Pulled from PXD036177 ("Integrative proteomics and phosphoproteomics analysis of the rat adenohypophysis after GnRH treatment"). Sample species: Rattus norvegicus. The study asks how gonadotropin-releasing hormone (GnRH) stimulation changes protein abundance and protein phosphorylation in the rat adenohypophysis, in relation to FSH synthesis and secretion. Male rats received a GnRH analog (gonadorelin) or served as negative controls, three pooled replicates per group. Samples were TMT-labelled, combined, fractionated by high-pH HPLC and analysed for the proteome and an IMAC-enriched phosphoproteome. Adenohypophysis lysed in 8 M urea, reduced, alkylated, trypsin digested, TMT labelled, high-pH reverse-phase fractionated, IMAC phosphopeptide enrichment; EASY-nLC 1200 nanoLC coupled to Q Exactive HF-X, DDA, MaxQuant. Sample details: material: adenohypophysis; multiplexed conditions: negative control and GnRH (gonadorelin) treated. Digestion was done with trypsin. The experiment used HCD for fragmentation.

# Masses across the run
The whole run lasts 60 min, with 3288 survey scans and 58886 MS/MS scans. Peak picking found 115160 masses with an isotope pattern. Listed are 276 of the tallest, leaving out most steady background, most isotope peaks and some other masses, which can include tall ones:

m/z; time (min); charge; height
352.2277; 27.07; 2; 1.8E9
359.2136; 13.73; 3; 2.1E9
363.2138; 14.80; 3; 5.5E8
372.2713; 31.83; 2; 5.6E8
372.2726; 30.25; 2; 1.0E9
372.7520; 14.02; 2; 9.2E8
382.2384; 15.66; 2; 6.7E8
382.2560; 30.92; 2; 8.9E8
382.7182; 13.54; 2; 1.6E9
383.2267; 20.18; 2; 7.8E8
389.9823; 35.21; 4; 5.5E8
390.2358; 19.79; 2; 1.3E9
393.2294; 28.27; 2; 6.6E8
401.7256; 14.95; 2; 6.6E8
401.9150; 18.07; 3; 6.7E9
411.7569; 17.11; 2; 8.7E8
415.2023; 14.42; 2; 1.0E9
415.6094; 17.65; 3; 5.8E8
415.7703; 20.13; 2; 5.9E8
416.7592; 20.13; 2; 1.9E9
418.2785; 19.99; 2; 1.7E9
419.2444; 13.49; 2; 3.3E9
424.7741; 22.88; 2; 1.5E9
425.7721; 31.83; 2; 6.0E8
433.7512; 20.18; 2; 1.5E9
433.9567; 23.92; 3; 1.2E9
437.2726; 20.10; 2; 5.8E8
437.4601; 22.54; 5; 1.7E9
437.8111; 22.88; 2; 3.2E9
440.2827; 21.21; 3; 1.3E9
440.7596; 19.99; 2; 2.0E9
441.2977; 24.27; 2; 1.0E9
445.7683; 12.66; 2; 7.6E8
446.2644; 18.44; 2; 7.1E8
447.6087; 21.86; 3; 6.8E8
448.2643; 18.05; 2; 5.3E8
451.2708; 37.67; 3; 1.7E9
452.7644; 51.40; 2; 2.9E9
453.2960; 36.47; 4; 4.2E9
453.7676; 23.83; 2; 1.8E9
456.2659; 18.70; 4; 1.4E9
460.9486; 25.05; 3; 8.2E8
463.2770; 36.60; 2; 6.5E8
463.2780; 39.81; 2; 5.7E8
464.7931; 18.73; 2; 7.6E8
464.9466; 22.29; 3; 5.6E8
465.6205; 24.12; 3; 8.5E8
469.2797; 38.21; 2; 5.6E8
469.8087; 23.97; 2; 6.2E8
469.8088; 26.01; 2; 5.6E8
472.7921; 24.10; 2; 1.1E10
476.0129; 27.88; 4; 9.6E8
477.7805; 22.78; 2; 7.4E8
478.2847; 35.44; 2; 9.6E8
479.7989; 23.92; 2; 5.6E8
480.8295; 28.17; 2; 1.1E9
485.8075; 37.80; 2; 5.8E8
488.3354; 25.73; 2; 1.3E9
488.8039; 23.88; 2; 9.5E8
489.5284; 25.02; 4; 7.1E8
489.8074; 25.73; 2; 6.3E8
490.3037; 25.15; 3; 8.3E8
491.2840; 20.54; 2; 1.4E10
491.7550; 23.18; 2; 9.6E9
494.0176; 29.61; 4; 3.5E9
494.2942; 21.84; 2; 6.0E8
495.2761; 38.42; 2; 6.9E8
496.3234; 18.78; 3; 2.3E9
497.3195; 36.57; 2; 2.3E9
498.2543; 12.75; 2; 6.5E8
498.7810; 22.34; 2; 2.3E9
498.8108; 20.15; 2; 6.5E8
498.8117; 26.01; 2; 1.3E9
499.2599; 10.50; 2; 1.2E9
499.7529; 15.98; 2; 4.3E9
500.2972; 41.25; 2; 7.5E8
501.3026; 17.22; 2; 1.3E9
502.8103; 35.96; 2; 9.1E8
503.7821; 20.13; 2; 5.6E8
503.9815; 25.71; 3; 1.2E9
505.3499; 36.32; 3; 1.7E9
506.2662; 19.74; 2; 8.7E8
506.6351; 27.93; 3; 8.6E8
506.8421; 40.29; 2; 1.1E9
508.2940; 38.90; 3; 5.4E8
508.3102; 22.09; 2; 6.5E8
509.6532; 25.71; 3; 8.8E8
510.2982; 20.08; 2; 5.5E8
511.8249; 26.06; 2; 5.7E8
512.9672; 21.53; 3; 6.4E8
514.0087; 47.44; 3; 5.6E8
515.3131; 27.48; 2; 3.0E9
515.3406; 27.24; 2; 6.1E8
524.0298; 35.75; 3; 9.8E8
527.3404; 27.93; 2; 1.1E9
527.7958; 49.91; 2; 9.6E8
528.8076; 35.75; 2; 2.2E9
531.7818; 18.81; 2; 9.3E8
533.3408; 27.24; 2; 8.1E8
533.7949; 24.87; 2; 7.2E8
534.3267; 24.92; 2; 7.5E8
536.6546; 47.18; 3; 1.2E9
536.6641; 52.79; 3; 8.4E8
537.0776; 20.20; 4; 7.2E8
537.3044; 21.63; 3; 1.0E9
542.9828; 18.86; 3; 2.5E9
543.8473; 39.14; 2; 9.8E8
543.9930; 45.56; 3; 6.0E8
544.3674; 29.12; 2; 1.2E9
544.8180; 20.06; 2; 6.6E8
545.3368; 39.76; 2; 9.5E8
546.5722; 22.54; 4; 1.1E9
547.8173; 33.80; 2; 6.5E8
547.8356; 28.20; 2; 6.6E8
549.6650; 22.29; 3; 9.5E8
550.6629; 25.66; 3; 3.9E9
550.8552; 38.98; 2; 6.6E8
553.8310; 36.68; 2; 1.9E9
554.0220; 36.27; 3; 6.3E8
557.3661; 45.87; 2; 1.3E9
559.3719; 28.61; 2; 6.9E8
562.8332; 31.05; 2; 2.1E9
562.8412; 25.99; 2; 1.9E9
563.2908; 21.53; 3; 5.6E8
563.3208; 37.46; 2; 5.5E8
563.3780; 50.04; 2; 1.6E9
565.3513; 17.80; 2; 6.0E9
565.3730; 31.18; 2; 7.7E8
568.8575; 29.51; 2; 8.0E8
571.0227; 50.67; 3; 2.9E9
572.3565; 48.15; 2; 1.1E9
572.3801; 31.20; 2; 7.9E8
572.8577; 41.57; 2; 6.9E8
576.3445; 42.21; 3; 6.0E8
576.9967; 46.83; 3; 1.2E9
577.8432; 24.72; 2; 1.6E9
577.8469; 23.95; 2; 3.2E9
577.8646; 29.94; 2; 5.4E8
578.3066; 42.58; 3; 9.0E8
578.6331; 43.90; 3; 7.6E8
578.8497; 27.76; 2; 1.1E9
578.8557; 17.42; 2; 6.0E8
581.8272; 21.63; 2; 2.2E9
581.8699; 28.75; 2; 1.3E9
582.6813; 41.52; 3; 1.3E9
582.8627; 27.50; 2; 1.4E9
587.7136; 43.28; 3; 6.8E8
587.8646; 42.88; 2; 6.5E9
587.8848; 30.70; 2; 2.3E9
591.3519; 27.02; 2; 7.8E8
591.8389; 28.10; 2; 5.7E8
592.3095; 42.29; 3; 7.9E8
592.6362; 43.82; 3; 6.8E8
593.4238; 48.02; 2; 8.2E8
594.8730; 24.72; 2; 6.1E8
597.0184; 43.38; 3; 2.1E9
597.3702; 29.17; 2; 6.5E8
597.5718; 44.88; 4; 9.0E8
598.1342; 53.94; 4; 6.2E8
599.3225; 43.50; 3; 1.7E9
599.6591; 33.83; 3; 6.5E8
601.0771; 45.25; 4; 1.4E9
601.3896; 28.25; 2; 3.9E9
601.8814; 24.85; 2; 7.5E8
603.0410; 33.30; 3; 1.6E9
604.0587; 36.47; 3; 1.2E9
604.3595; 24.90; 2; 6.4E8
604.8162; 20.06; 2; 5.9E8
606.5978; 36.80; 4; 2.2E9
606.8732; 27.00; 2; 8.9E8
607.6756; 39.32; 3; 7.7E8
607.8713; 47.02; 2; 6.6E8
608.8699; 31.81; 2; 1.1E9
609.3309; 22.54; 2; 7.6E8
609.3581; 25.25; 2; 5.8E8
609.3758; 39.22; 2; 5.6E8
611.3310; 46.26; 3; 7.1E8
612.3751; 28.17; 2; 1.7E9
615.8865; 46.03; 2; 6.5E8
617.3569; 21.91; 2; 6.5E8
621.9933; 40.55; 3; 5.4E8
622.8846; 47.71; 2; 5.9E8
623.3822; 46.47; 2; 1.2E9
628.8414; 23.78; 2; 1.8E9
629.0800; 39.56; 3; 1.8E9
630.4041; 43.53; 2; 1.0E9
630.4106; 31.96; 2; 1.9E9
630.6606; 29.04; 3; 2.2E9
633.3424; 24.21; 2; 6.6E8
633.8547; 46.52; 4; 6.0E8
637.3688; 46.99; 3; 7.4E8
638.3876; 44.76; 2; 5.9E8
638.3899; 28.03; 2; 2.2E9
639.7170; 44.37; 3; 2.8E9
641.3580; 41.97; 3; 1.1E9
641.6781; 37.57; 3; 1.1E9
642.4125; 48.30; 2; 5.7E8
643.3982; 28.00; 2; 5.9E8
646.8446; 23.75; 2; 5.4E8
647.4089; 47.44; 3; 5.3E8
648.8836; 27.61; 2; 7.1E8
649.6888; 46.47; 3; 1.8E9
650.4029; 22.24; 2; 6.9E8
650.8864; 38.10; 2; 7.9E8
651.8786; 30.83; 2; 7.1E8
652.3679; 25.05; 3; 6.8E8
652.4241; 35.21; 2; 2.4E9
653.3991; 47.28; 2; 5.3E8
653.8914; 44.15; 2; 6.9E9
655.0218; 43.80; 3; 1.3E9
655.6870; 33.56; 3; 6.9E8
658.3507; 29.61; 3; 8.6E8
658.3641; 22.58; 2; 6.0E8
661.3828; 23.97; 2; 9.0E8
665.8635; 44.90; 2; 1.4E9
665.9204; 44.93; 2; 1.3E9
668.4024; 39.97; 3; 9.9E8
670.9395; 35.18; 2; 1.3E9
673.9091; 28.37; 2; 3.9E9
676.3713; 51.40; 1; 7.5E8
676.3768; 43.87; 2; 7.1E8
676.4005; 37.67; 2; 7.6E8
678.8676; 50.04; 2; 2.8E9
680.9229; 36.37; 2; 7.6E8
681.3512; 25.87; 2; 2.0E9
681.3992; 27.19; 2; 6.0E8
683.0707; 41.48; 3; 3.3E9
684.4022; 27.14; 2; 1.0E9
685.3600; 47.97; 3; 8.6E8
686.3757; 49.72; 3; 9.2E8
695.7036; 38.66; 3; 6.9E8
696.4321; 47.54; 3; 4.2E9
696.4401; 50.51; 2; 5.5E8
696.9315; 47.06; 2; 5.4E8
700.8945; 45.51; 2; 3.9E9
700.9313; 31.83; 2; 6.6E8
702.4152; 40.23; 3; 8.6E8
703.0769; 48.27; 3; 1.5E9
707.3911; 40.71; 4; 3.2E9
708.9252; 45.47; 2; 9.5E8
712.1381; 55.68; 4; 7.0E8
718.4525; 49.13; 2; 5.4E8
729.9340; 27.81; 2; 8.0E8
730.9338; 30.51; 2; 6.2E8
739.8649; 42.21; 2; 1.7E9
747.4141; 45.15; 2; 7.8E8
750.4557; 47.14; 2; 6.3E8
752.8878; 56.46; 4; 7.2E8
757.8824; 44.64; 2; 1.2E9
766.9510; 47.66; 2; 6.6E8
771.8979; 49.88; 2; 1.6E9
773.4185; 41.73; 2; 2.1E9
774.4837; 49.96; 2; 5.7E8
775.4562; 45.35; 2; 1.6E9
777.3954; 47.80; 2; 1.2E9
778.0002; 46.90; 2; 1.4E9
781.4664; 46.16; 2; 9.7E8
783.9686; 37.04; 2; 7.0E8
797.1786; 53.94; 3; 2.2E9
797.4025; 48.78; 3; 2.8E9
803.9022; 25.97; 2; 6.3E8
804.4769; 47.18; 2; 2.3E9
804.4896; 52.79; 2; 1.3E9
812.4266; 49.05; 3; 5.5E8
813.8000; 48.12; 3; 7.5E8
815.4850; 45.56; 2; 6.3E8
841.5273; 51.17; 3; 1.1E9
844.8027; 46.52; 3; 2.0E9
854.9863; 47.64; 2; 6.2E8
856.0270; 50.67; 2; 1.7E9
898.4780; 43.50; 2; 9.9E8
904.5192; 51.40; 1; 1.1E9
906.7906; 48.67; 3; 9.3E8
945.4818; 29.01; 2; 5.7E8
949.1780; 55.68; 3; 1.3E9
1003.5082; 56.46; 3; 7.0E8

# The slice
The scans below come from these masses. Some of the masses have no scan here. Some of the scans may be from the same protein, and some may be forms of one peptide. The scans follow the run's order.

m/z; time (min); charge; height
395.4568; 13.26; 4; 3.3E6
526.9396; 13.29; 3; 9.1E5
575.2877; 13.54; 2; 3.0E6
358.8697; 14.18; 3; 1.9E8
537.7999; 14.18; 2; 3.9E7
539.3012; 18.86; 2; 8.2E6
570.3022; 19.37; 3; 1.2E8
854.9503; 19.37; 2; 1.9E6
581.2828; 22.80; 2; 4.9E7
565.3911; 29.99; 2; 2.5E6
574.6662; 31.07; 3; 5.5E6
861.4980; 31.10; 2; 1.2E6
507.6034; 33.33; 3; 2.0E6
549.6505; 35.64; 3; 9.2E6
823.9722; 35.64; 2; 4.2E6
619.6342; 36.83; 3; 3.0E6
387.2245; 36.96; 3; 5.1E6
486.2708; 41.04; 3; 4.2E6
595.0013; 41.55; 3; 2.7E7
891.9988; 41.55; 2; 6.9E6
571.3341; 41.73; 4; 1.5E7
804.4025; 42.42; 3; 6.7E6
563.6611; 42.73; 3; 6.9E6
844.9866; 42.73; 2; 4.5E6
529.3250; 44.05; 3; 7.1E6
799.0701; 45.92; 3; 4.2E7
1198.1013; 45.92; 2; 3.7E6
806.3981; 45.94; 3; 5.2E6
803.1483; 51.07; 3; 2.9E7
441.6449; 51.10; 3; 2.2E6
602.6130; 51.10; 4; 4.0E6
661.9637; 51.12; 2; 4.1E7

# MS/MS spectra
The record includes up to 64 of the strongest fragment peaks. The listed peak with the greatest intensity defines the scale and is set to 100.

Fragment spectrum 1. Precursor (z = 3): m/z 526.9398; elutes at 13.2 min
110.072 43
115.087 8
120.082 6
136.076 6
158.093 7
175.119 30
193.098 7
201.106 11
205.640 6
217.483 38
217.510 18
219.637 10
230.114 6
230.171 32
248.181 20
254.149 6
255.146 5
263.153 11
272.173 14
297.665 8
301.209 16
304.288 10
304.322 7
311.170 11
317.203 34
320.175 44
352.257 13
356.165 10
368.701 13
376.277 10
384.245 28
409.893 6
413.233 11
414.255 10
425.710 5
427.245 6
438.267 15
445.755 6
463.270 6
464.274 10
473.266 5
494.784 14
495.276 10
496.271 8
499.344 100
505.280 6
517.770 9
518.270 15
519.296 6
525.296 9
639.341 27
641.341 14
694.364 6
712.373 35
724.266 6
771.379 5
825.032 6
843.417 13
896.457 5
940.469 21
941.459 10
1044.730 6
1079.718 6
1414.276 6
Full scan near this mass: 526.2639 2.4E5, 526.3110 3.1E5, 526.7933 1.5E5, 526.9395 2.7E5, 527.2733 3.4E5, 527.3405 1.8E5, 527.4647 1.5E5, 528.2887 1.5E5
Best candidate: (+229.16)-AHSNPMADHTLR (confident)
Fragment assignments:
* 175.119 = y1
* 641.341 = y5
* 712.373 = y6
* 843.417 = y7
* 940.469 = y8
* 301.209 = b1
* 438.267 = b2
* 219.637 = b2^2
* 525.296 = b3
* 263.153 = b3^2
* 639.341 = b4
* 320.175 = b4^2
* 368.701 = b5^2
* 158.093 = y1-17
* 255.146 = y4-17^2
* 694.364 = y6-18
* 254.149 = b3-18^2
* 311.170 = b4-18^2
* 425.710 = b6-17^2
* 110.072 = imm. H
* 230.171 = cleaved tag

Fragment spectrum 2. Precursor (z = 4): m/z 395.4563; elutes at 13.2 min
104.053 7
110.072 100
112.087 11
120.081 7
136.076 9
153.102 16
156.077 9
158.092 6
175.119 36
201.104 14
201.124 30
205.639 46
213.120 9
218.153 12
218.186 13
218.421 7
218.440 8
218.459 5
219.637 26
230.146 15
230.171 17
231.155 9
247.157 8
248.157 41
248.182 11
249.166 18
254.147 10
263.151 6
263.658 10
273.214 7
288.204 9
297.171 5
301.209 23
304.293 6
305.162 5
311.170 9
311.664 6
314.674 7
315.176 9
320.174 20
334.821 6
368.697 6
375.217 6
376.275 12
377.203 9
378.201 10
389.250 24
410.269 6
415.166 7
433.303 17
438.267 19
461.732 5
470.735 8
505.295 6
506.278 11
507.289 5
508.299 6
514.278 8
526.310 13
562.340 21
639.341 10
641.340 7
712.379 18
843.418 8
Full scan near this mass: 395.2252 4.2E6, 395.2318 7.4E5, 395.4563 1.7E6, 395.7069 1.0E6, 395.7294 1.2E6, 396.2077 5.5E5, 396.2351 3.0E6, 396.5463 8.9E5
The same neutral mass as scan 1, in a different charge state and at about the same time. Shared peaks include scan 1's b3^2, b4, b4^2, b5^2, y1, y5, y6 and y7.
Best candidate: (+229.16)-AHSNPMADHTLR (confident)
Fragment assignments:
* 175.119 = y1
* 288.204 = y2
* 389.250 = y3
* 526.310 = y4
* 263.658 = y4^2
* 641.340 = y5
* 712.379 = y6
* 843.418 = y7
* 470.735 = y8^2
* 301.209 = b1
* 438.267 = b2
* 219.637 = b2^2
* 263.151 = b3^2
* 639.341 = b4
* 320.174 = b4^2
* 368.697 = b5^2
* 158.092 = y1-17
* 508.299 = y4-18
* 461.732 = y8-18^2
* 507.289 = b3-18
* 254.147 = b3-18^2
* 311.170 = b4-18^2
* 311.664 = b4-17^2
* 273.214 = a1
* 410.269 = a2
* 415.166 = int. PMAD
* 104.053 = imm. M
* 110.072 = imm. H
* 112.087 = imm. R-17
* 230.171 = cleaved tag

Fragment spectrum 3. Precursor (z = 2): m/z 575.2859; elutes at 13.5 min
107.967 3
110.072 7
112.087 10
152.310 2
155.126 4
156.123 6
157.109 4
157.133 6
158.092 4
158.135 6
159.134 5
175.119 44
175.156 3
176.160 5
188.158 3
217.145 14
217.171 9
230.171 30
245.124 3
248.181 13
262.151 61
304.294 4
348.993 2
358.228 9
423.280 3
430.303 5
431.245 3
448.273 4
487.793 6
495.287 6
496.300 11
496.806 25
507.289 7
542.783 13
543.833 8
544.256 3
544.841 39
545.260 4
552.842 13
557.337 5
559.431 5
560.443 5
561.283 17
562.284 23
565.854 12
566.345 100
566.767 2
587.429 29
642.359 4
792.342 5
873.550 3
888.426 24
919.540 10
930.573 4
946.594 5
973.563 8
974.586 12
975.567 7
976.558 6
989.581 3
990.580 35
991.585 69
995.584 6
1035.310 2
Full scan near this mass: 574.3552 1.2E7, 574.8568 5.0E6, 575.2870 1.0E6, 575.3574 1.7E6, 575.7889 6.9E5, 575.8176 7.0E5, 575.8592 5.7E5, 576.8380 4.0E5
Best candidate: (+229.16)-QHFMDSR (fairly confident)
Fragment assignments:
* 175.119 = y1
* 262.151 = y2
* 792.342 = y6
* 358.228 = b1
* 495.287 = b2
* 642.359 = b3
* 888.426 = b5
* 157.109 = y1-18
* 158.092 = y1-17
* 245.124 = y2-17
* 566.767 = precursor-17^2
* 110.072 = imm. H
* 112.087 = imm. R-17
* 230.171 = cleaved tag

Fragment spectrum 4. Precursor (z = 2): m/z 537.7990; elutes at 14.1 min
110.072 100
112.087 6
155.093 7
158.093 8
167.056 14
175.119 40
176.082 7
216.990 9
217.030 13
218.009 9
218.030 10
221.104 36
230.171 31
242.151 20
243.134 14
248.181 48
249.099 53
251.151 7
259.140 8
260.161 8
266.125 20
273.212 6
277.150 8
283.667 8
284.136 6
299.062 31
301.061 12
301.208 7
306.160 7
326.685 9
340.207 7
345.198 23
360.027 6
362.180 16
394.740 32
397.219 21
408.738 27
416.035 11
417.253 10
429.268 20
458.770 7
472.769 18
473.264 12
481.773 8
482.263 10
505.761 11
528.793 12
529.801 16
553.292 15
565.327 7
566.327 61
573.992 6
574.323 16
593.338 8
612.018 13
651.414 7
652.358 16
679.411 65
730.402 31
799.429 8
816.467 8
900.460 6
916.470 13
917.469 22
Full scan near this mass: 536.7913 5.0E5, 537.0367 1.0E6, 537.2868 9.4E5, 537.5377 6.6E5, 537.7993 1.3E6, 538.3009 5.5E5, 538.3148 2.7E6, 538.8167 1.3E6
Best candidate: (+229.16)-DHAVFTR (confident)
Fragment assignments:
* 175.119 = y1
* 593.338 = y5
* 730.402 = y6
* 345.198 = b1
* 482.263 = b2
* 553.292 = b3
* 652.358 = b4
* 326.685 = b4^2
* 799.429 = b5
* 900.460 = b6
* 158.093 = y1-17
* 259.140 = y2-17
* 528.793 = precursor-18^2
* 110.072 = imm. H
* 112.087 = imm. R-17
* 230.171 = cleaved tag

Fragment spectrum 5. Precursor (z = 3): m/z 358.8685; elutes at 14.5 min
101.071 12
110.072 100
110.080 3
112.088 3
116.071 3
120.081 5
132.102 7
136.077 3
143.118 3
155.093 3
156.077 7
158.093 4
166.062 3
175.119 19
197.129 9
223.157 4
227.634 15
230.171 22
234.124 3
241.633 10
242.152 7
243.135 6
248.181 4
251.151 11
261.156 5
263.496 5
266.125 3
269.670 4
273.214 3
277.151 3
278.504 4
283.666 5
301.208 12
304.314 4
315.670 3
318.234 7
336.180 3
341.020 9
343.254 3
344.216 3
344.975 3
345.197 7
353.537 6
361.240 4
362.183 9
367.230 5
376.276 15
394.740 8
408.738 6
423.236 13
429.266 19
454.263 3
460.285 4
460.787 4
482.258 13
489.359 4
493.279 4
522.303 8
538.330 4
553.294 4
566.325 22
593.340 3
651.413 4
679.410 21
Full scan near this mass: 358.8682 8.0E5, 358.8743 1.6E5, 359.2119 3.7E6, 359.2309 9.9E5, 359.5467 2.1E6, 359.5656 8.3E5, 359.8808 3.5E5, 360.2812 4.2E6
Same neutral mass as scan 4, at another charge and at about the same time. The peaks in common include scan 4's b1, b2, b3, y1 and y5.
Best candidate: (+229.16)-DHAVFTR (confident)
Fragment assignments:
* 175.119 = y1
* 423.236 = y3
* 522.303 = y4
* 593.340 = y5
* 345.197 = b1
* 482.258 = b2
* 241.633 = b2^2
* 553.294 = b3
* 277.151 = b3^2
* 158.093 = y1-17
* 454.263 = a2
* 110.072 = imm. H
* 112.088 = imm. R-17
* 120.081 = imm. F
* 230.171 = cleaved tag

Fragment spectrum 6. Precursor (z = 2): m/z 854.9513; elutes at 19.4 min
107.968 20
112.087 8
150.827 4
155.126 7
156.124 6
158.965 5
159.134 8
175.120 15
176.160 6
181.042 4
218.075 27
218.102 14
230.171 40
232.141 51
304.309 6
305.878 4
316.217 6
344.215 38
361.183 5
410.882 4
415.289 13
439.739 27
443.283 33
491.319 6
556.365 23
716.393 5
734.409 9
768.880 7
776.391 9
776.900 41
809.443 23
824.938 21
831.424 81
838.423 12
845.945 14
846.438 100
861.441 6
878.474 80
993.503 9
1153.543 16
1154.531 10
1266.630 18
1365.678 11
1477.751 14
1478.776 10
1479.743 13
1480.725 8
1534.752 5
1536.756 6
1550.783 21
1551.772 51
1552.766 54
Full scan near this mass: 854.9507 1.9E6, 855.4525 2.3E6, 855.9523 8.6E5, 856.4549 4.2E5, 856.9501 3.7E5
Best candidate: (+229.16)-NVIC(+57.02)DK(+229.16)C(+57.02)EGR (confident)
Fragment assignments:
* 175.120 = y1
* 232.141 = y2
* 361.183 = y3
* 878.474 = y5
* 439.739 = y5^2
* 993.503 = y6
* 1153.543 = y7
* 1266.630 = y8
* 1365.678 = y9
* 344.215 = b1
* 443.283 = b2
* 556.365 = b3
* 716.393 = b4
* 831.424 = b5
* 1477.751 = b8
* 861.441 = y5-17
* 316.217 = a1
* 415.289 = a2
* 845.945 = precursor-18^2
* 846.438 = precursor-17^2
* 112.087 = imm. R-17
* 230.171 = cleaved tag

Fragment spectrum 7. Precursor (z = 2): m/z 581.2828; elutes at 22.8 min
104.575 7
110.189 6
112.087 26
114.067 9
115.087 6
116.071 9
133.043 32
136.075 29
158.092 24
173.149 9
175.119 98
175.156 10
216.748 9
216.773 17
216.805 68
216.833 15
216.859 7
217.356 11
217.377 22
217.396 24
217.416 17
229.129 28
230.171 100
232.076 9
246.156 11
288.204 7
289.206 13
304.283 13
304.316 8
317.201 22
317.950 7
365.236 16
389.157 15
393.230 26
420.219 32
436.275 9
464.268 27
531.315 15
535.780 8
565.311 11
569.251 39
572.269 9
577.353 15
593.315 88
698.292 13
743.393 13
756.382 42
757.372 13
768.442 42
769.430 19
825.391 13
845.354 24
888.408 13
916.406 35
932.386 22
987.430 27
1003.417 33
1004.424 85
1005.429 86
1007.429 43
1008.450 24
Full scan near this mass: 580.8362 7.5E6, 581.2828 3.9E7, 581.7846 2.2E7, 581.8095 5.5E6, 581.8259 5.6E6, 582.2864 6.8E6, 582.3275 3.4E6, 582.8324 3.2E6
Best candidate: (+229.16)-SFEYC(+57.02)AR (leaning)
Fragment assignments:
* 175.119 = y1
* 246.156 = y2
* 569.251 = y4
* 698.292 = y5
* 845.354 = y6
* 317.201 = b1
* 464.268 = b2
* 593.315 = b3
* 756.382 = b4
* 916.406 = b5
* 987.430 = b6
* 158.092 = y1-17
* 229.129 = y2-17
* 389.157 = y3-17
* 289.206 = a1
* 436.275 = a2
* 565.311 = a3
* 888.408 = a5
* 572.269 = precursor-18^2
* 112.087 = imm. R-17
* 133.043 = imm. C(cam)
* 136.075 = imm. Y
* 230.171 = cleaved tag

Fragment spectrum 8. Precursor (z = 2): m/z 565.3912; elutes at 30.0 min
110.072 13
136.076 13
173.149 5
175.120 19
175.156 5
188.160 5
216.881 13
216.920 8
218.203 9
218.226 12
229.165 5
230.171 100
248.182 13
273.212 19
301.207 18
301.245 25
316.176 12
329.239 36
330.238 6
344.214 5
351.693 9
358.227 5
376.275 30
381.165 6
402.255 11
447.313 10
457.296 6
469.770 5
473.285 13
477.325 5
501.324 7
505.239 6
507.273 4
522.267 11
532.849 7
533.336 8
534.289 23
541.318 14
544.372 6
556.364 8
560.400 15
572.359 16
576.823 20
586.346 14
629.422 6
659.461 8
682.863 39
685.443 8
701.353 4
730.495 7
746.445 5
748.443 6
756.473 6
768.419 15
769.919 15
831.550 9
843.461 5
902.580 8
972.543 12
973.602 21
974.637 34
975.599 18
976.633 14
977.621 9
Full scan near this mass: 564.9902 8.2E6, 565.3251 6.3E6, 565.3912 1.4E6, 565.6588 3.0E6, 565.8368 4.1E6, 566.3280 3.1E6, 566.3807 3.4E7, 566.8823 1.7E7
Best candidate: (+229.16)-AGVLLAK(+229.16) (fairly confident)
Fragment assignments:
* 376.275 = y1
* 447.313 = y2
* 560.400 = y3
* 301.207 = b1
* 358.227 = b2
* 457.296 = b3
* 273.212 = a1
* 330.238 = a2
* 230.171 = cleaved tag
Likely interfering peptide: (+229.16)-ATAVLAK(+229.16), charge 2, m/z 566.38; its peaks: b2 402.255, b4 572.359, y4 659.461, b5 685.443, y6 831.550

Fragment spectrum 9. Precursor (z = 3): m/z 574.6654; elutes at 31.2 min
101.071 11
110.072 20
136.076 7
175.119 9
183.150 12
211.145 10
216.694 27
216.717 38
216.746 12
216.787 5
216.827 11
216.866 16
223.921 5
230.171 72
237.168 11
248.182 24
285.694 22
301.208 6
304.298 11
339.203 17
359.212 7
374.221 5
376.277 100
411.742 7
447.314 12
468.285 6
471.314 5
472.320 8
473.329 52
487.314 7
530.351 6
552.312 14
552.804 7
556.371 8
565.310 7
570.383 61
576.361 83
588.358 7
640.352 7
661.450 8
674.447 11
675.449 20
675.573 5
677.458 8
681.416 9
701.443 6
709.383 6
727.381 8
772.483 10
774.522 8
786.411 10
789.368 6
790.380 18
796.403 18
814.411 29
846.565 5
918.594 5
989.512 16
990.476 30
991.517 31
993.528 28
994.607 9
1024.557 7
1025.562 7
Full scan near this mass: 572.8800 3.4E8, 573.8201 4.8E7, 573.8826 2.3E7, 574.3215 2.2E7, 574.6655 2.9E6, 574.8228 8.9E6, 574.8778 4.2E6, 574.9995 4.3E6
Best candidate: (+229.16)-EPPSSSPLQPPK(+229.16) (confident)
Fragment assignments:
* 376.277 = y1
* 473.329 = y2
* 237.168 = y2^2
* 570.383 = y3
* 285.694 = y3^2
* 359.212 = b1
* 640.352 = b4
* 727.381 = b5
* 814.411 = b6
* 1024.557 = b8
* 681.416 = y4-17
* 796.403 = b6-18
* 339.203 = int. PLQ
* 101.071 = imm. Q
* 230.171 = cleaved tag
* 1025.562 = b8 iso1

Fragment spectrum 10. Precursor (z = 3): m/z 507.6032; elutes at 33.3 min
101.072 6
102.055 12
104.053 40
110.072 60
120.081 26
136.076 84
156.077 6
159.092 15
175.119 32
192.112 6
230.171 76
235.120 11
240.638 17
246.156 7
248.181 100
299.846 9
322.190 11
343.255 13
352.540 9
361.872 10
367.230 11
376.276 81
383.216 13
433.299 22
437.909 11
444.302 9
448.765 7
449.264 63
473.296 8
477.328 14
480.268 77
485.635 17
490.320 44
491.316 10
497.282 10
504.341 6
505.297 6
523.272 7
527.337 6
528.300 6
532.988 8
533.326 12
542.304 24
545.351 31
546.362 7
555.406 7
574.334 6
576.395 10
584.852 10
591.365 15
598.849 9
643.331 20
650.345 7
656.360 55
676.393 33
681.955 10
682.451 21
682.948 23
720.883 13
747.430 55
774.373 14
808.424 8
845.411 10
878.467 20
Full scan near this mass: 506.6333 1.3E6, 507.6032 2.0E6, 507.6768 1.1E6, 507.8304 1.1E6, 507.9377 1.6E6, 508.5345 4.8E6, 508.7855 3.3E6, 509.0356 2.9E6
Best candidate: (+229.16)-LTTMAMYPHAR (confident)
Fragment assignments:
* 175.119 = y1
* 246.156 = y2
* 383.216 = y3
* 192.112 = y3^2
* 480.268 = y4
* 240.638 = y4^2
* 643.331 = y5
* 774.373 = y6
* 845.411 = y7
* 343.255 = b1
* 444.302 = b2
* 545.351 = b3
* 676.393 = b4
* 747.430 = b5
* 878.467 = b6
* 527.337 = b3-18
* 104.053 = imm. M
* 110.072 = imm. H
* 136.076 = imm. Y
* 230.171 = cleaved tag

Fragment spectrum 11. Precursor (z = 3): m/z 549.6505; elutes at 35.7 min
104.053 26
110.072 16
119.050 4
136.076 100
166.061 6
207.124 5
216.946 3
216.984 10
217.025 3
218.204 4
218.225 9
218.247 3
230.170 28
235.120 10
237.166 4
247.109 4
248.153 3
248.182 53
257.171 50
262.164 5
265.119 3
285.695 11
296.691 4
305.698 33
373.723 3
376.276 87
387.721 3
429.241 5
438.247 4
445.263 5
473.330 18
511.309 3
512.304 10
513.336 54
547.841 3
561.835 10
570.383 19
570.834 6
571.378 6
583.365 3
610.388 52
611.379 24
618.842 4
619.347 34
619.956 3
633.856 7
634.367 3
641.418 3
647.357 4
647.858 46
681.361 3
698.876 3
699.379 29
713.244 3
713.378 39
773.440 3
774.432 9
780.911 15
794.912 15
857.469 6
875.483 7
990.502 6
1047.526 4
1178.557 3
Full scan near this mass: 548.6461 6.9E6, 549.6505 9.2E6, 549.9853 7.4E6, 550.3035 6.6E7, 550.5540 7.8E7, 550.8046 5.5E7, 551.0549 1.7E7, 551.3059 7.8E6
Best candidate: (+229.16)-GPQVYTMAPPK(+229.16) (confident)
Fragment assignments:
* 376.276 = y1
* 473.330 = y2
* 237.166 = y2^2
* 570.383 = y3
* 285.695 = y3^2
* 641.418 = y4
* 512.304 = b3
* 611.379 = b4
* 774.432 = b5
* 875.483 = b6
* 857.469 = b6-18
* 104.053 = imm. M
* 136.076 = imm. Y
* 230.170 = cleaved tag

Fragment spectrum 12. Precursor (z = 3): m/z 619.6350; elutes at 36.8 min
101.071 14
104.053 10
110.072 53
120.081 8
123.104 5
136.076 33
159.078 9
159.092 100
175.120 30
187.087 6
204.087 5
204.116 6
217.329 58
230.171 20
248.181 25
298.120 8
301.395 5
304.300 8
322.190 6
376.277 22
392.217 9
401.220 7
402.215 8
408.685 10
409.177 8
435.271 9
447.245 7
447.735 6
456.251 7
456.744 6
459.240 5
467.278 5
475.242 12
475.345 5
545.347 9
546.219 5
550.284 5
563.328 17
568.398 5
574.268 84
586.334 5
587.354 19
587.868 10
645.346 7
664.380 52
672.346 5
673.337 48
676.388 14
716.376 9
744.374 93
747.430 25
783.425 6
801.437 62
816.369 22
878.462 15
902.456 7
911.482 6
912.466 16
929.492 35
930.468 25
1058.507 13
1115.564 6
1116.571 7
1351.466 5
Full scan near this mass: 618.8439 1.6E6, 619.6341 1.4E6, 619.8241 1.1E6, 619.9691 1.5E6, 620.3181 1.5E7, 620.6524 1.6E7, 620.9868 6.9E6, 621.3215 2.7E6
Best candidate: (+229.16)-LTTMAMYPEDHYR (confident)
Fragment assignments:
* 175.120 = y1
* 475.242 = y3
* 816.369 = y6
* 408.685 = y6^2
* 545.347 = b3
* 676.388 = b4
* 747.430 = b5
* 878.462 = b6
* 104.053 = imm. M
* 110.072 = imm. H
* 136.076 = imm. Y
* 230.171 = cleaved tag
Likely interfering peptide: (+229.16)-GDGDVAWQHTQLFR, charge 3, m/z 620.32; its peaks: y2 322.190, y3 435.271, b3 459.240, y4 563.328, b4 574.268, y5 664.380, b5 673.337, b6 744.374, y6 801.437, y7 929.492, b8 1058.507

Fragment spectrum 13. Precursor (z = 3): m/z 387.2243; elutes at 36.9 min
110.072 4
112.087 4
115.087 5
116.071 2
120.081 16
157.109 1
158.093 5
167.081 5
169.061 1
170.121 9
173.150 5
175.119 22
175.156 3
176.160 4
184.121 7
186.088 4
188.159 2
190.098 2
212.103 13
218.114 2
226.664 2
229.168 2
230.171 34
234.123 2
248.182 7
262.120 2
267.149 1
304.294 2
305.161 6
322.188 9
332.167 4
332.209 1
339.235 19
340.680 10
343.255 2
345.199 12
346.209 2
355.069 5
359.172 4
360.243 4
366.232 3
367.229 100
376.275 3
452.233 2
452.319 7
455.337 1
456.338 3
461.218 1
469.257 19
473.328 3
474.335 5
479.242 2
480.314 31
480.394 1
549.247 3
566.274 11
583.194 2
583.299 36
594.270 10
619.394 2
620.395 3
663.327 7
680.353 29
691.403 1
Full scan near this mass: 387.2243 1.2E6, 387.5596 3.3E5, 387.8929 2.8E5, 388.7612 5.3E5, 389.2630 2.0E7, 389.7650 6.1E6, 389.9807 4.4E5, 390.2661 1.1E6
Best candidate: (+229.16)-HLPNFFR (confident)
Fragment assignments:
* 175.119 = y1
* 322.188 = y2
* 469.257 = y3
* 583.299 = y4
* 680.353 = y5
* 340.680 = y5^2
* 367.229 = b1
* 184.121 = b1^2
* 480.314 = b2
* 691.403 = b4
* 346.209 = b4^2
* 157.109 = y1-18
* 158.093 = y1-17
* 305.161 = y2-17
* 452.233 = y3-17
* 566.274 = y4-17
* 663.327 = y5-17
* 332.167 = y5-17^2
* 339.235 = a1
* 452.319 = a2
* 212.103 = int. PN
* 234.123 = int. NF-28
* 262.120 = int. NF
* 359.172 = int. PNF
* 110.072 = imm. H
* 112.087 = imm. R-17
* 120.081 = imm. F
* 230.171 = cleaved tag

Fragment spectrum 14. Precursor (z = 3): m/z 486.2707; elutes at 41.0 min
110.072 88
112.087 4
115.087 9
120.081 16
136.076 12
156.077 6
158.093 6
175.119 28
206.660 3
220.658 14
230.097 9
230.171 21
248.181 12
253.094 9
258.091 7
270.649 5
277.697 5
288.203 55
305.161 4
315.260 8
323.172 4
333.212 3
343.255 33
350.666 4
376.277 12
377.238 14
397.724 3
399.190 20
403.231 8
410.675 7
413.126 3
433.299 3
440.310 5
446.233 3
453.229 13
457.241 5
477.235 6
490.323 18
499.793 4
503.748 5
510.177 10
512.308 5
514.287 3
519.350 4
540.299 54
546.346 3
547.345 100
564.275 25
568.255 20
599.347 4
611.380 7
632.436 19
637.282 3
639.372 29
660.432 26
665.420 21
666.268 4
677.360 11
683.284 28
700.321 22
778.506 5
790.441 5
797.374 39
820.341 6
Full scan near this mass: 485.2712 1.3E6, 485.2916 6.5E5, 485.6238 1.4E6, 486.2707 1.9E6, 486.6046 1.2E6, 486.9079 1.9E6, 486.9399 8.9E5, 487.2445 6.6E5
Best candidate: (+229.16)-LFGIPC(+57.02)HDLR (confident)
Fragment assignments:
* 175.119 = y1
* 288.203 = y2
* 403.231 = y3
* 270.649 = y4^2
* 700.321 = y5
* 350.666 = y5^2
* 797.374 = y6
* 399.190 = y6^2
* 343.255 = b1
* 490.323 = b2
* 547.345 = b3
* 660.432 = b4
* 158.093 = y1-17
* 315.260 = a1
* 519.350 = a3
* 632.436 = a4
* 230.097 = int. PC(+57.02)-28
* 253.094 = int. HD
* 258.091 = int. PC(+57.02)
* 413.126 = int. C(+57.02)HD
* 510.177 = int. PC(+57.02)HD
* 110.072 = imm. H
* 112.087 = imm. R-17
* 120.081 = imm. F
* 230.171 = cleaved tag
Likely interfering peptide: (+229.16)-LPPQLLSTSNR, charge 3, m/z 485.62; its peaks: b2 440.310, y5 564.275, b4 665.420, y6 677.360, b5 778.506, y7 790.441

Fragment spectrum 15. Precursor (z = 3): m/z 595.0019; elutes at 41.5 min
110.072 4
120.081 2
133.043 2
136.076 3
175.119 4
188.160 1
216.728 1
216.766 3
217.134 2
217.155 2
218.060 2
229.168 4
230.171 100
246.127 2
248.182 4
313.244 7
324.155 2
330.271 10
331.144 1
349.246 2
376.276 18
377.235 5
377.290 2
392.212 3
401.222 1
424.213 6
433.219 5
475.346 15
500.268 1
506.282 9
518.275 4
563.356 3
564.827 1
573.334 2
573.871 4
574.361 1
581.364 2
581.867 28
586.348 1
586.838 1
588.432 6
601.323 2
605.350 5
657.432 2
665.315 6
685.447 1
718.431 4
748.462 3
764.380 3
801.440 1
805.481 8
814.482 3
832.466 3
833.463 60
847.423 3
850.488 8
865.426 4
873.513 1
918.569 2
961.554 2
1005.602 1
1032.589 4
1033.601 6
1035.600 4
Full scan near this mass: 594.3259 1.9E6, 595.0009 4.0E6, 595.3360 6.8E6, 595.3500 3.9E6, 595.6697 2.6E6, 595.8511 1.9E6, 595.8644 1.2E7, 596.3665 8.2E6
Best candidate: (+229.16)-SNSM(+15.99)VTLGC(+57.02)LVK(+229.16) (confident)
Fragment assignments:
* 376.276 = y1
* 475.346 = y2
* 588.432 = y3
* 748.462 = y4
* 805.481 = y5
* 918.569 = y6
* 518.275 = b3
* 665.315 = b4
* 764.380 = b5
* 865.426 = b6
* 500.268 = b3-18
* 847.423 = b6-18
* 133.043 = imm. C(cam)
* 230.171 = cleaved tag

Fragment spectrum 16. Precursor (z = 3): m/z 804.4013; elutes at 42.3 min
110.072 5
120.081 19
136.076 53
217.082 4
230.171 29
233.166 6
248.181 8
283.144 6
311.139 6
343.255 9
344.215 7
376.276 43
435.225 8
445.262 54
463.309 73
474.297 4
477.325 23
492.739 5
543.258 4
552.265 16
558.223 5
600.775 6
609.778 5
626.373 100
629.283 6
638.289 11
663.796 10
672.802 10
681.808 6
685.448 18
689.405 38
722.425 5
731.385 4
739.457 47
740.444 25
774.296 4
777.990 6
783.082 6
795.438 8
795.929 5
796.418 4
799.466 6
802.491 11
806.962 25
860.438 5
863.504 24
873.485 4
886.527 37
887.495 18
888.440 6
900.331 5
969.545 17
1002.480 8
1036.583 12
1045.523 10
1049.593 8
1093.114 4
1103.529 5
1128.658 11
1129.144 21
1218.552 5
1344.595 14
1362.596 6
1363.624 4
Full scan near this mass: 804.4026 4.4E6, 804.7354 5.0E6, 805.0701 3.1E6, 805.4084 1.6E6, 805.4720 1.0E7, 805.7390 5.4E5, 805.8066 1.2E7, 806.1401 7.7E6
Best candidate: (+229.16)-NTPPTM(+15.99)DTDGSYFLYSK(+229.16) (confident)
Fragment assignments:
* 376.276 = y1
* 463.309 = y2
* 626.373 = y3
* 739.457 = y4
* 886.527 = y5
* 1049.593 = y6
* 344.215 = b1
* 445.262 = b2
* 1002.480 = b7
* 1103.529 = b8
* 1218.552 = b9
* 1362.596 = b11
* 722.425 = y4-17
* 1344.595 = b11-18
* 217.082 = int. DT
* 283.144 = int. YF-28
* 311.139 = int. YF
* 558.223 = int. PPTM(+15.99)D
* 120.081 = imm. F
* 136.076 = imm. Y
* 230.171 = cleaved tag

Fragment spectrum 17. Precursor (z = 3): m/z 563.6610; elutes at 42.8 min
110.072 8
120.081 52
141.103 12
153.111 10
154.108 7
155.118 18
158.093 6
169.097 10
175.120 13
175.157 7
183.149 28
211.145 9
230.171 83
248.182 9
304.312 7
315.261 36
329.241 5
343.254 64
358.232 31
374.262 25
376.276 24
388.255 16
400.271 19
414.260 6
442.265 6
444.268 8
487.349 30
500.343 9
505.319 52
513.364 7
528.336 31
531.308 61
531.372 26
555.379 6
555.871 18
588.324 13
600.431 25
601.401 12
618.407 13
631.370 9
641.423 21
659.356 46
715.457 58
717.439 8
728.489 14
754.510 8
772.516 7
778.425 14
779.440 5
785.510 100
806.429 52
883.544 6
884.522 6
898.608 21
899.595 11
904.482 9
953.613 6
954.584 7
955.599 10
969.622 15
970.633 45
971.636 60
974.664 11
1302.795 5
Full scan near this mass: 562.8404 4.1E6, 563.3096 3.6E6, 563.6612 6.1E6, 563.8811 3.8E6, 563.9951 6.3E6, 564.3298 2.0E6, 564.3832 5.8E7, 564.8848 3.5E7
Best candidate: (+229.16)-VN(+0.98)SGAFPAPIEK(+229.16) (confident)
Fragment assignments:
* 376.276 = y1
* 505.319 = y2
* 618.407 = y3
* 715.457 = y4
* 358.232 = y4^2
* 883.544 = y6
* 329.241 = b1
* 444.268 = b2
* 531.308 = b3
* 588.324 = b4
* 659.356 = b5
* 806.429 = b6
* 120.081 = imm. F
* 230.171 = cleaved tag

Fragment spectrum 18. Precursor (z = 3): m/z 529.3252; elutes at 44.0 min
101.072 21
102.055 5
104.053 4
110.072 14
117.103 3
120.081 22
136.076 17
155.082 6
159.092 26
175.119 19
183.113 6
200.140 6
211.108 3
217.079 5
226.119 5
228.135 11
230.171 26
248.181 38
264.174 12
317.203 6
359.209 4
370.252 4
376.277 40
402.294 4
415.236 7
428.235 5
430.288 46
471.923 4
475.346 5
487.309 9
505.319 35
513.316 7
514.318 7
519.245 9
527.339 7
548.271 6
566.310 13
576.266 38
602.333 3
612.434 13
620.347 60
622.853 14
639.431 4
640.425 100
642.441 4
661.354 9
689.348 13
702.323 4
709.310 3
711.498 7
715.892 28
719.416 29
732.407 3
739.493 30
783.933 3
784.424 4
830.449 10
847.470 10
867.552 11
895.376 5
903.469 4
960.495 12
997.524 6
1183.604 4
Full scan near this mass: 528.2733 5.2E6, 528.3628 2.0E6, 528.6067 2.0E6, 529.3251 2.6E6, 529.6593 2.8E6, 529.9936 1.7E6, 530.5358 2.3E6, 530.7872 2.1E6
Best candidate: (+229.16)-SLPLVQVDEK(+229.16) (confident)
Fragment assignments:
* 376.277 = y1
* 505.319 = y2
* 620.347 = y3
* 719.416 = y4
* 847.470 = y5
* 317.203 = b1
* 430.288 = b2
* 527.339 = b3
* 640.425 = b4
* 739.493 = b5
* 867.552 = b6
* 487.309 = y2-18
* 602.333 = y3-18
* 830.449 = y5-17
* 415.236 = y5-18^2
* 402.294 = a2
* 612.434 = a4
* 711.498 = a5
* 200.140 = int. VQ-28
* 228.135 = int. VQ
* 101.072 = imm. Q
* 102.055 = imm. E
* 230.171 = cleaved tag

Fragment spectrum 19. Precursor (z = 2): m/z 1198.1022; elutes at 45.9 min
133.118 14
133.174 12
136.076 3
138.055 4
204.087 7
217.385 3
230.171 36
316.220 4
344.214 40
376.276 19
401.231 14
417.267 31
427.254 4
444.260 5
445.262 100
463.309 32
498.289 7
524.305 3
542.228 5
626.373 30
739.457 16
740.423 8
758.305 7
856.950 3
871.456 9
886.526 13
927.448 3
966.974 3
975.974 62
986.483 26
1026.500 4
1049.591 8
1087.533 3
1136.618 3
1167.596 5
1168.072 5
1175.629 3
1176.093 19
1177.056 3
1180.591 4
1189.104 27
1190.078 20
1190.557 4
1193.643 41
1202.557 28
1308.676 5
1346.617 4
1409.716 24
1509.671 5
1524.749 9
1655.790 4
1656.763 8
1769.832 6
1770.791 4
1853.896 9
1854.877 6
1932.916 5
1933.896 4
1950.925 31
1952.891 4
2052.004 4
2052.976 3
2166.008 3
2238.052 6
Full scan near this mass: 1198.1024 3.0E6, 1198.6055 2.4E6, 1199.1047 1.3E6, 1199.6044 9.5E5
Relative to scan 16, this peptide measures about 15.99 Da lighter. Recurring here: scan 16's b1, b2, y1, y2, y3, y4, y5 and y6. Moved by the same mass: that scan's b7 to 986.483, b8 to 1087.533, b9 to 1202.557, b11 to 1346.617.
Best candidate: (+229.16)-NTPPTMDTDGSYFLYSK(+229.16) (confident)
Fragment assignments:
* 376.276 = y1
* 463.309 = y2
* 626.373 = y3
* 739.457 = y4
* 886.526 = y5
* 1049.591 = y6
* 1136.618 = y7
* 1193.643 = y8
* 1308.676 = y9
* 1409.716 = y10
* 1524.749 = y11
* 1655.790 = y12
* 1853.896 = y14
* 927.448 = y14^2
* 1950.925 = y15
* 975.974 = y15^2
* 2052.004 = y16
* 1026.500 = y16^2
* 344.214 = b1
* 445.262 = b2
* 740.423 = b5
* 871.456 = b6
* 986.483 = b7
* 1087.533 = b8
* 1202.557 = b9
* 1346.617 = b11
* 1509.671 = b12
* 1656.763 = b13
* 1769.832 = b14
* 1175.629 = y8-18
* 1933.896 = y15-17
* 966.974 = y15-18^2
* 427.254 = b2-18
* 524.305 = b3-18
* 316.220 = a1
* 417.267 = a2
* 1189.104 = precursor-18^2
* 542.228 = int. PPTMD
* 136.076 = imm. Y
* 230.171 = cleaved tag

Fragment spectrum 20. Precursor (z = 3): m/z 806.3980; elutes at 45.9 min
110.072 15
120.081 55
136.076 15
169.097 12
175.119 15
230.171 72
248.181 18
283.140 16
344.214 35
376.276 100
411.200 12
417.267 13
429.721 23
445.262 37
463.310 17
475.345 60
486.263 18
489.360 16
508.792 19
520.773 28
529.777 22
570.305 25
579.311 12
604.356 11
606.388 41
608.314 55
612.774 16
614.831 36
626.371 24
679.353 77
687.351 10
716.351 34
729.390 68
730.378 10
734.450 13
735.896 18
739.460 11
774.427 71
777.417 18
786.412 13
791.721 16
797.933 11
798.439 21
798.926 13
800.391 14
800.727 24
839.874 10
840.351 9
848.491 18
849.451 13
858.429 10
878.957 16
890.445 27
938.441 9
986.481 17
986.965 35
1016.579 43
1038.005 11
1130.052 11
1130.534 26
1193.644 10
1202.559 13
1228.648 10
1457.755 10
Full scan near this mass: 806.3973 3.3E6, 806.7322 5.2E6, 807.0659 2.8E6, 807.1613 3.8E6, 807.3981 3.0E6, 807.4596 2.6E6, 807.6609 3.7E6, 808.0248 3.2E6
Relative to scan 19, the neutral mass is about 21.98 Da heavier. Recurring here: that scan's b1, b2, b7, y1, y2, y3, y4 and y8. Moved by the same mass, divided by the ion's charge: that scan's y14^2 to 938.441, y15^2 to 986.965.
Best candidate: (+229.16)-NTPPTMDTDGSYFLYSK(+229.16), carrying a sodium ion in place of a proton (+21.982 Da) at an undetermined site (fairly confident)
Fragment assignments:
* 376.276 = y1
* 463.310 = y2
* 626.371 = y3
* 739.460 = y4
* 1193.644 = y8
* 716.351 = y10^2
* 938.441 = y14^2
* 986.965 = y15^2
* 344.214 = b1
* 445.262 = b2
* 986.481 = b7
* 417.267 = a2
* 800.391 = precursor-18^3
* 800.727 = precursor-17^3
* 120.081 = imm. F
* 136.076 = imm. Y
* 230.171 = cleaved tag

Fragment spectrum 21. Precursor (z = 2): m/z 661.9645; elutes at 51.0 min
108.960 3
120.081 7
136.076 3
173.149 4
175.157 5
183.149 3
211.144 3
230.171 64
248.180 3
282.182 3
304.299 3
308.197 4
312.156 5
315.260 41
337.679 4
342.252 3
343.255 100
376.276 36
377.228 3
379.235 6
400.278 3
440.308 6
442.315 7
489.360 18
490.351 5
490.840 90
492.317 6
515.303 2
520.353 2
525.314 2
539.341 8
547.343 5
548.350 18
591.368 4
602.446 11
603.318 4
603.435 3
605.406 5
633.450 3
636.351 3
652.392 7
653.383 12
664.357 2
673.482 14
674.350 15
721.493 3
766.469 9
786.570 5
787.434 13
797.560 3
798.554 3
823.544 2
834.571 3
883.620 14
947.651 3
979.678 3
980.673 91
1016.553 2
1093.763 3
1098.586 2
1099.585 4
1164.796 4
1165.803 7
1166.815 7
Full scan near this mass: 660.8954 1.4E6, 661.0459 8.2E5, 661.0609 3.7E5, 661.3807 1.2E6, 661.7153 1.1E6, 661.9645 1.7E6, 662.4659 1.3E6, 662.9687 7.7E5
Best candidate: (+229.16)-LPPLALLK(+229.16) (confident)
Fragment assignments:
* 376.276 = y1
* 489.360 = y2
* 602.446 = y3
* 673.482 = y4
* 786.570 = y5
* 883.620 = y6
* 442.315 = y6^2
* 980.673 = y7
* 490.840 = y7^2
* 343.255 = b1
* 440.308 = b2
* 834.571 = b6
* 947.651 = b7
* 315.260 = a1
* 183.149 = int. PL-28
* 211.144 = int. PL
* 282.182 = int. PLA
* 308.197 = int. PPL
* 379.235 = int. PPLA
* 492.317 = int. PPLAL
* 605.406 = int. PPLALL
* 230.171 = cleaved tag

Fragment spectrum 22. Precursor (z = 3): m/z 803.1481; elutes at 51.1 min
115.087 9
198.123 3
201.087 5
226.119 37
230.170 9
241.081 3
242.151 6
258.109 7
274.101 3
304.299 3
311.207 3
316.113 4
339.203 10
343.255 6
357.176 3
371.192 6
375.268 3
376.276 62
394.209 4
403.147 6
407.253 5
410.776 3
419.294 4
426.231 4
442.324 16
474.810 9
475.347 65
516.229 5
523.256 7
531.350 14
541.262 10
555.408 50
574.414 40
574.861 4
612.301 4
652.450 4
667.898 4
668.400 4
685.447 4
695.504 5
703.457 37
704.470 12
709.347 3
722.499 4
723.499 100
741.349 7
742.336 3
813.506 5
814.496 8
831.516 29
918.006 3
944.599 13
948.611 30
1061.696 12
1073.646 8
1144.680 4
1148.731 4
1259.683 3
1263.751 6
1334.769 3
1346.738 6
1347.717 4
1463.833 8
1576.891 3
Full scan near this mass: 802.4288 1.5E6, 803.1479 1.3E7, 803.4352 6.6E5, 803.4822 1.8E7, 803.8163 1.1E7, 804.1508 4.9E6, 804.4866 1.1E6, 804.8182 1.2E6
Best candidate: (+229.16)-LVLPAPQISDAELQEVVK(+229.16) (confident)
Fragment assignments:
* 376.276 = y1
* 475.347 = y2
* 574.414 = y3
* 703.457 = y4
* 831.516 = y5
* 944.599 = y6
* 1073.646 = y7
* 1144.680 = y8
* 1346.738 = y10
* 343.255 = b1
* 442.324 = b2
* 555.408 = b3
* 723.499 = b5
* 948.611 = b7
* 1061.696 = b8
* 1148.731 = b9
* 1263.751 = b10
* 1463.833 = b12
* 685.447 = y4-18
* 813.506 = y5-18
* 814.496 = y5-17
* 407.253 = y5-18^2
* 918.006 = y15-18^2
* 695.504 = a5
* 198.123 = int. PQ-28
* 201.087 = int. AE
* 226.119 = int. PQ
* 242.151 = int. QI
* 258.109 = int. QE
* 316.113 = int. DAE
* 339.203 = int. PQI
* 357.176 = int. QEV
* 371.192 = int. ELQ
* 394.209 = int. PAPQ
* 403.147 = int. SDAE
* 541.262 = int. PQISD
* 612.301 = int. PQISDA
* 230.170 = cleaved tag

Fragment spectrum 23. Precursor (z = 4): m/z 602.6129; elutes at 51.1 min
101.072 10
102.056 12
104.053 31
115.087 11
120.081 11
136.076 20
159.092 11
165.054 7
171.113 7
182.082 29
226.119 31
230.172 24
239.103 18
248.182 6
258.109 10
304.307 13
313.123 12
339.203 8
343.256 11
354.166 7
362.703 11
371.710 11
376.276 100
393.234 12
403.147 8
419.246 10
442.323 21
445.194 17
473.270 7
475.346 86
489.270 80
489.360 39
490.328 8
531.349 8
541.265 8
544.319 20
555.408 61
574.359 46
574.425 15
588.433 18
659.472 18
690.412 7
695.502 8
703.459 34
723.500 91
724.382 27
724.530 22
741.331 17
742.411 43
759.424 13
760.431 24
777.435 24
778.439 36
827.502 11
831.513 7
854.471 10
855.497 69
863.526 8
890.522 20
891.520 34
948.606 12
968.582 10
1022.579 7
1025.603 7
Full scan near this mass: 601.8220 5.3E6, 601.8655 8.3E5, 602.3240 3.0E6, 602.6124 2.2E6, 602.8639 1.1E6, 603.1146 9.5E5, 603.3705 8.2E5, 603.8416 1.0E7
Same neutral mass as scan 22, in a different charge state and at about the same time. Recurring here: that scan's b2, b3, b5, b7, y1, y2, y4 and y5.
Best candidate: (+229.16)-LVLPAPQISDAELQEVVK(+229.16) (confident)
Fragment assignments:
* 376.276 = y1
* 475.346 = y2
* 703.459 = y4
* 831.513 = y5
* 343.256 = b1
* 442.323 = b2
* 555.408 = b3
* 723.500 = b5
* 948.606 = b7
* 695.502 = a5
* 339.203 = int. PQI
* 403.147 = int. SDAE
* 541.265 = int. PQISD
* 101.072 = imm. Q
* 102.056 = imm. E
* 230.172 = cleaved tag

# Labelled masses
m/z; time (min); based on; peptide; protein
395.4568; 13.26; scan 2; (+229.16)-AHSNPMADHTLR; Mettl1
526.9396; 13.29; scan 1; (+229.16)-AHSNPMADHTLR; Mettl1
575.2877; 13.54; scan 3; (+229.16)-QHFMDSR; Rhot1
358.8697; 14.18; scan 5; (+229.16)-DHAVFTR; Dnaja1
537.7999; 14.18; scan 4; (+229.16)-DHAVFTR; Dnaja1
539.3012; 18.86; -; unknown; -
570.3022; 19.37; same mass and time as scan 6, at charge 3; (+229.16)-NVIC(+57.02)DK(+229.16)C(+57.02)EGR; Dnaja1
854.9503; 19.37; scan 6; (+229.16)-NVIC(+57.02)DK(+229.16)C(+57.02)EGR; Dnaja1
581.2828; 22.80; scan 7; (+229.16)-SFEYC(+57.02)AR (uncertain); Rhot1, if the peptide is right
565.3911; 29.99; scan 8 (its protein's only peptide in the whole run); (+229.16)-AGVLLAK(+229.16); Adck2 (rests on one peptide)
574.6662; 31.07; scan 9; (+229.16)-EPPSSSPLQPPK(+229.16); Larp4b
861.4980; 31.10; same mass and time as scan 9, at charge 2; (+229.16)-EPPSSSPLQPPK(+229.16); Larp4b
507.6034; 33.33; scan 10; (+229.16)-LTTMAMYPHAR; a variant or close relative of Rhot1
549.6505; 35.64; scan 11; (+229.16)-GPQVYTMAPPK(+229.16); Igg-2a
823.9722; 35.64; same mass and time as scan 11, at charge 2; (+229.16)-GPQVYTMAPPK(+229.16); Igg-2a
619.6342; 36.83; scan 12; (+229.16)-LTTMAMYPEDHYR; a variant or close relative of Rhot1
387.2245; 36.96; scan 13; (+229.16)-HLPNFFR; Mettl1
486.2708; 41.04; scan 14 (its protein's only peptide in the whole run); (+229.16)-LFGIPC(+57.02)HDLR; Sgpp1 (rests on one peptide)
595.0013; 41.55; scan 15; (+229.16)-SNSM(+15.99)VTLGC(+57.02)LVK(+229.16); Igg-2a (or a close relative)
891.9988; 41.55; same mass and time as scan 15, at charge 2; (+229.16)-SNSM(+15.99)VTLGC(+57.02)LVK(+229.16); Igg-2a (or a close relative)
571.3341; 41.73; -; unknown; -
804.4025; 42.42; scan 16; (+229.16)-NTPPTM(+15.99)DTDGSYFLYSK(+229.16); Igg-2a (or a close relative)
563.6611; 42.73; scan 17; (+229.16)-VN(+0.98)SGAFPAPIEK(+229.16); Igg-2a
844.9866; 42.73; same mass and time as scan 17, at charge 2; (+229.16)-VN(+0.98)SGAFPAPIEK(+229.16); Igg-2a
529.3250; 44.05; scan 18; (+229.16)-SLPLVQVDEK(+229.16); Larp4b
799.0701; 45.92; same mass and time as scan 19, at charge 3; (+229.16)-NTPPTMDTDGSYFLYSK(+229.16); Igg-2a (or a close relative)
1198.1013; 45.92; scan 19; (+229.16)-NTPPTMDTDGSYFLYSK(+229.16); Igg-2a (or a close relative)
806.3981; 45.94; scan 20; (+229.16)-NTPPTMDTDGSYFLYSK(+229.16) + a sodium ion in place of a proton (+21.982 Da) (site open); Igg-2a (or a close relative)
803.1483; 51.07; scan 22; (+229.16)-LVLPAPQISDAELQEVVK(+229.16); Cdc5l
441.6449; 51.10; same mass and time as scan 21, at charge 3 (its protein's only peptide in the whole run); (+229.16)-LPPLALLK(+229.16); Serpinf2 (rests on one peptide)
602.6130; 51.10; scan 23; (+229.16)-LVLPAPQISDAELQEVVK(+229.16); Cdc5l
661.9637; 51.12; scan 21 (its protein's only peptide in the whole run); (+229.16)-LPPLALLK(+229.16); Serpinf2 (rests on one peptide)

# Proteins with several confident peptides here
- Scans 1, 2 and 13: 2 peptides of tRNA (guanine-N(7)-)-methyltransferase (Mettl1, M0R637). These scans cover residues 19-30 and 138-144 of its 268 residues.
- Scans 3, 10 and 12: 3 peptides of Mitochondrial Rho GTPase (Rhot1, A1L1L6) or of its close relatives. Scan 7 may belong here too.
- Scans 4, 5 and 6: 2 peptides of DnaJ homolog subfamily A member 1 (Dnaja1, P63036). These scans cover residues 131-140 and 247-253 of its 397 residues.
- Scans 9 and 18: 2 peptides of La ribonucleoprotein 4B (Larp4b, A0A8I6AUI4). These scans cover residues 1190-1199 and 1634-1645 of its 1712 residues.
- Scans 11, 15, 16, 17, 19 and 20: 4 peptides of Ig gamma-2A chain C region (Igg-2a, P20760). These scans cover residues 19-30, 198-209, 220-230 and 268-284 of its 322 residues. 2 of the peptides could also come from a close relative.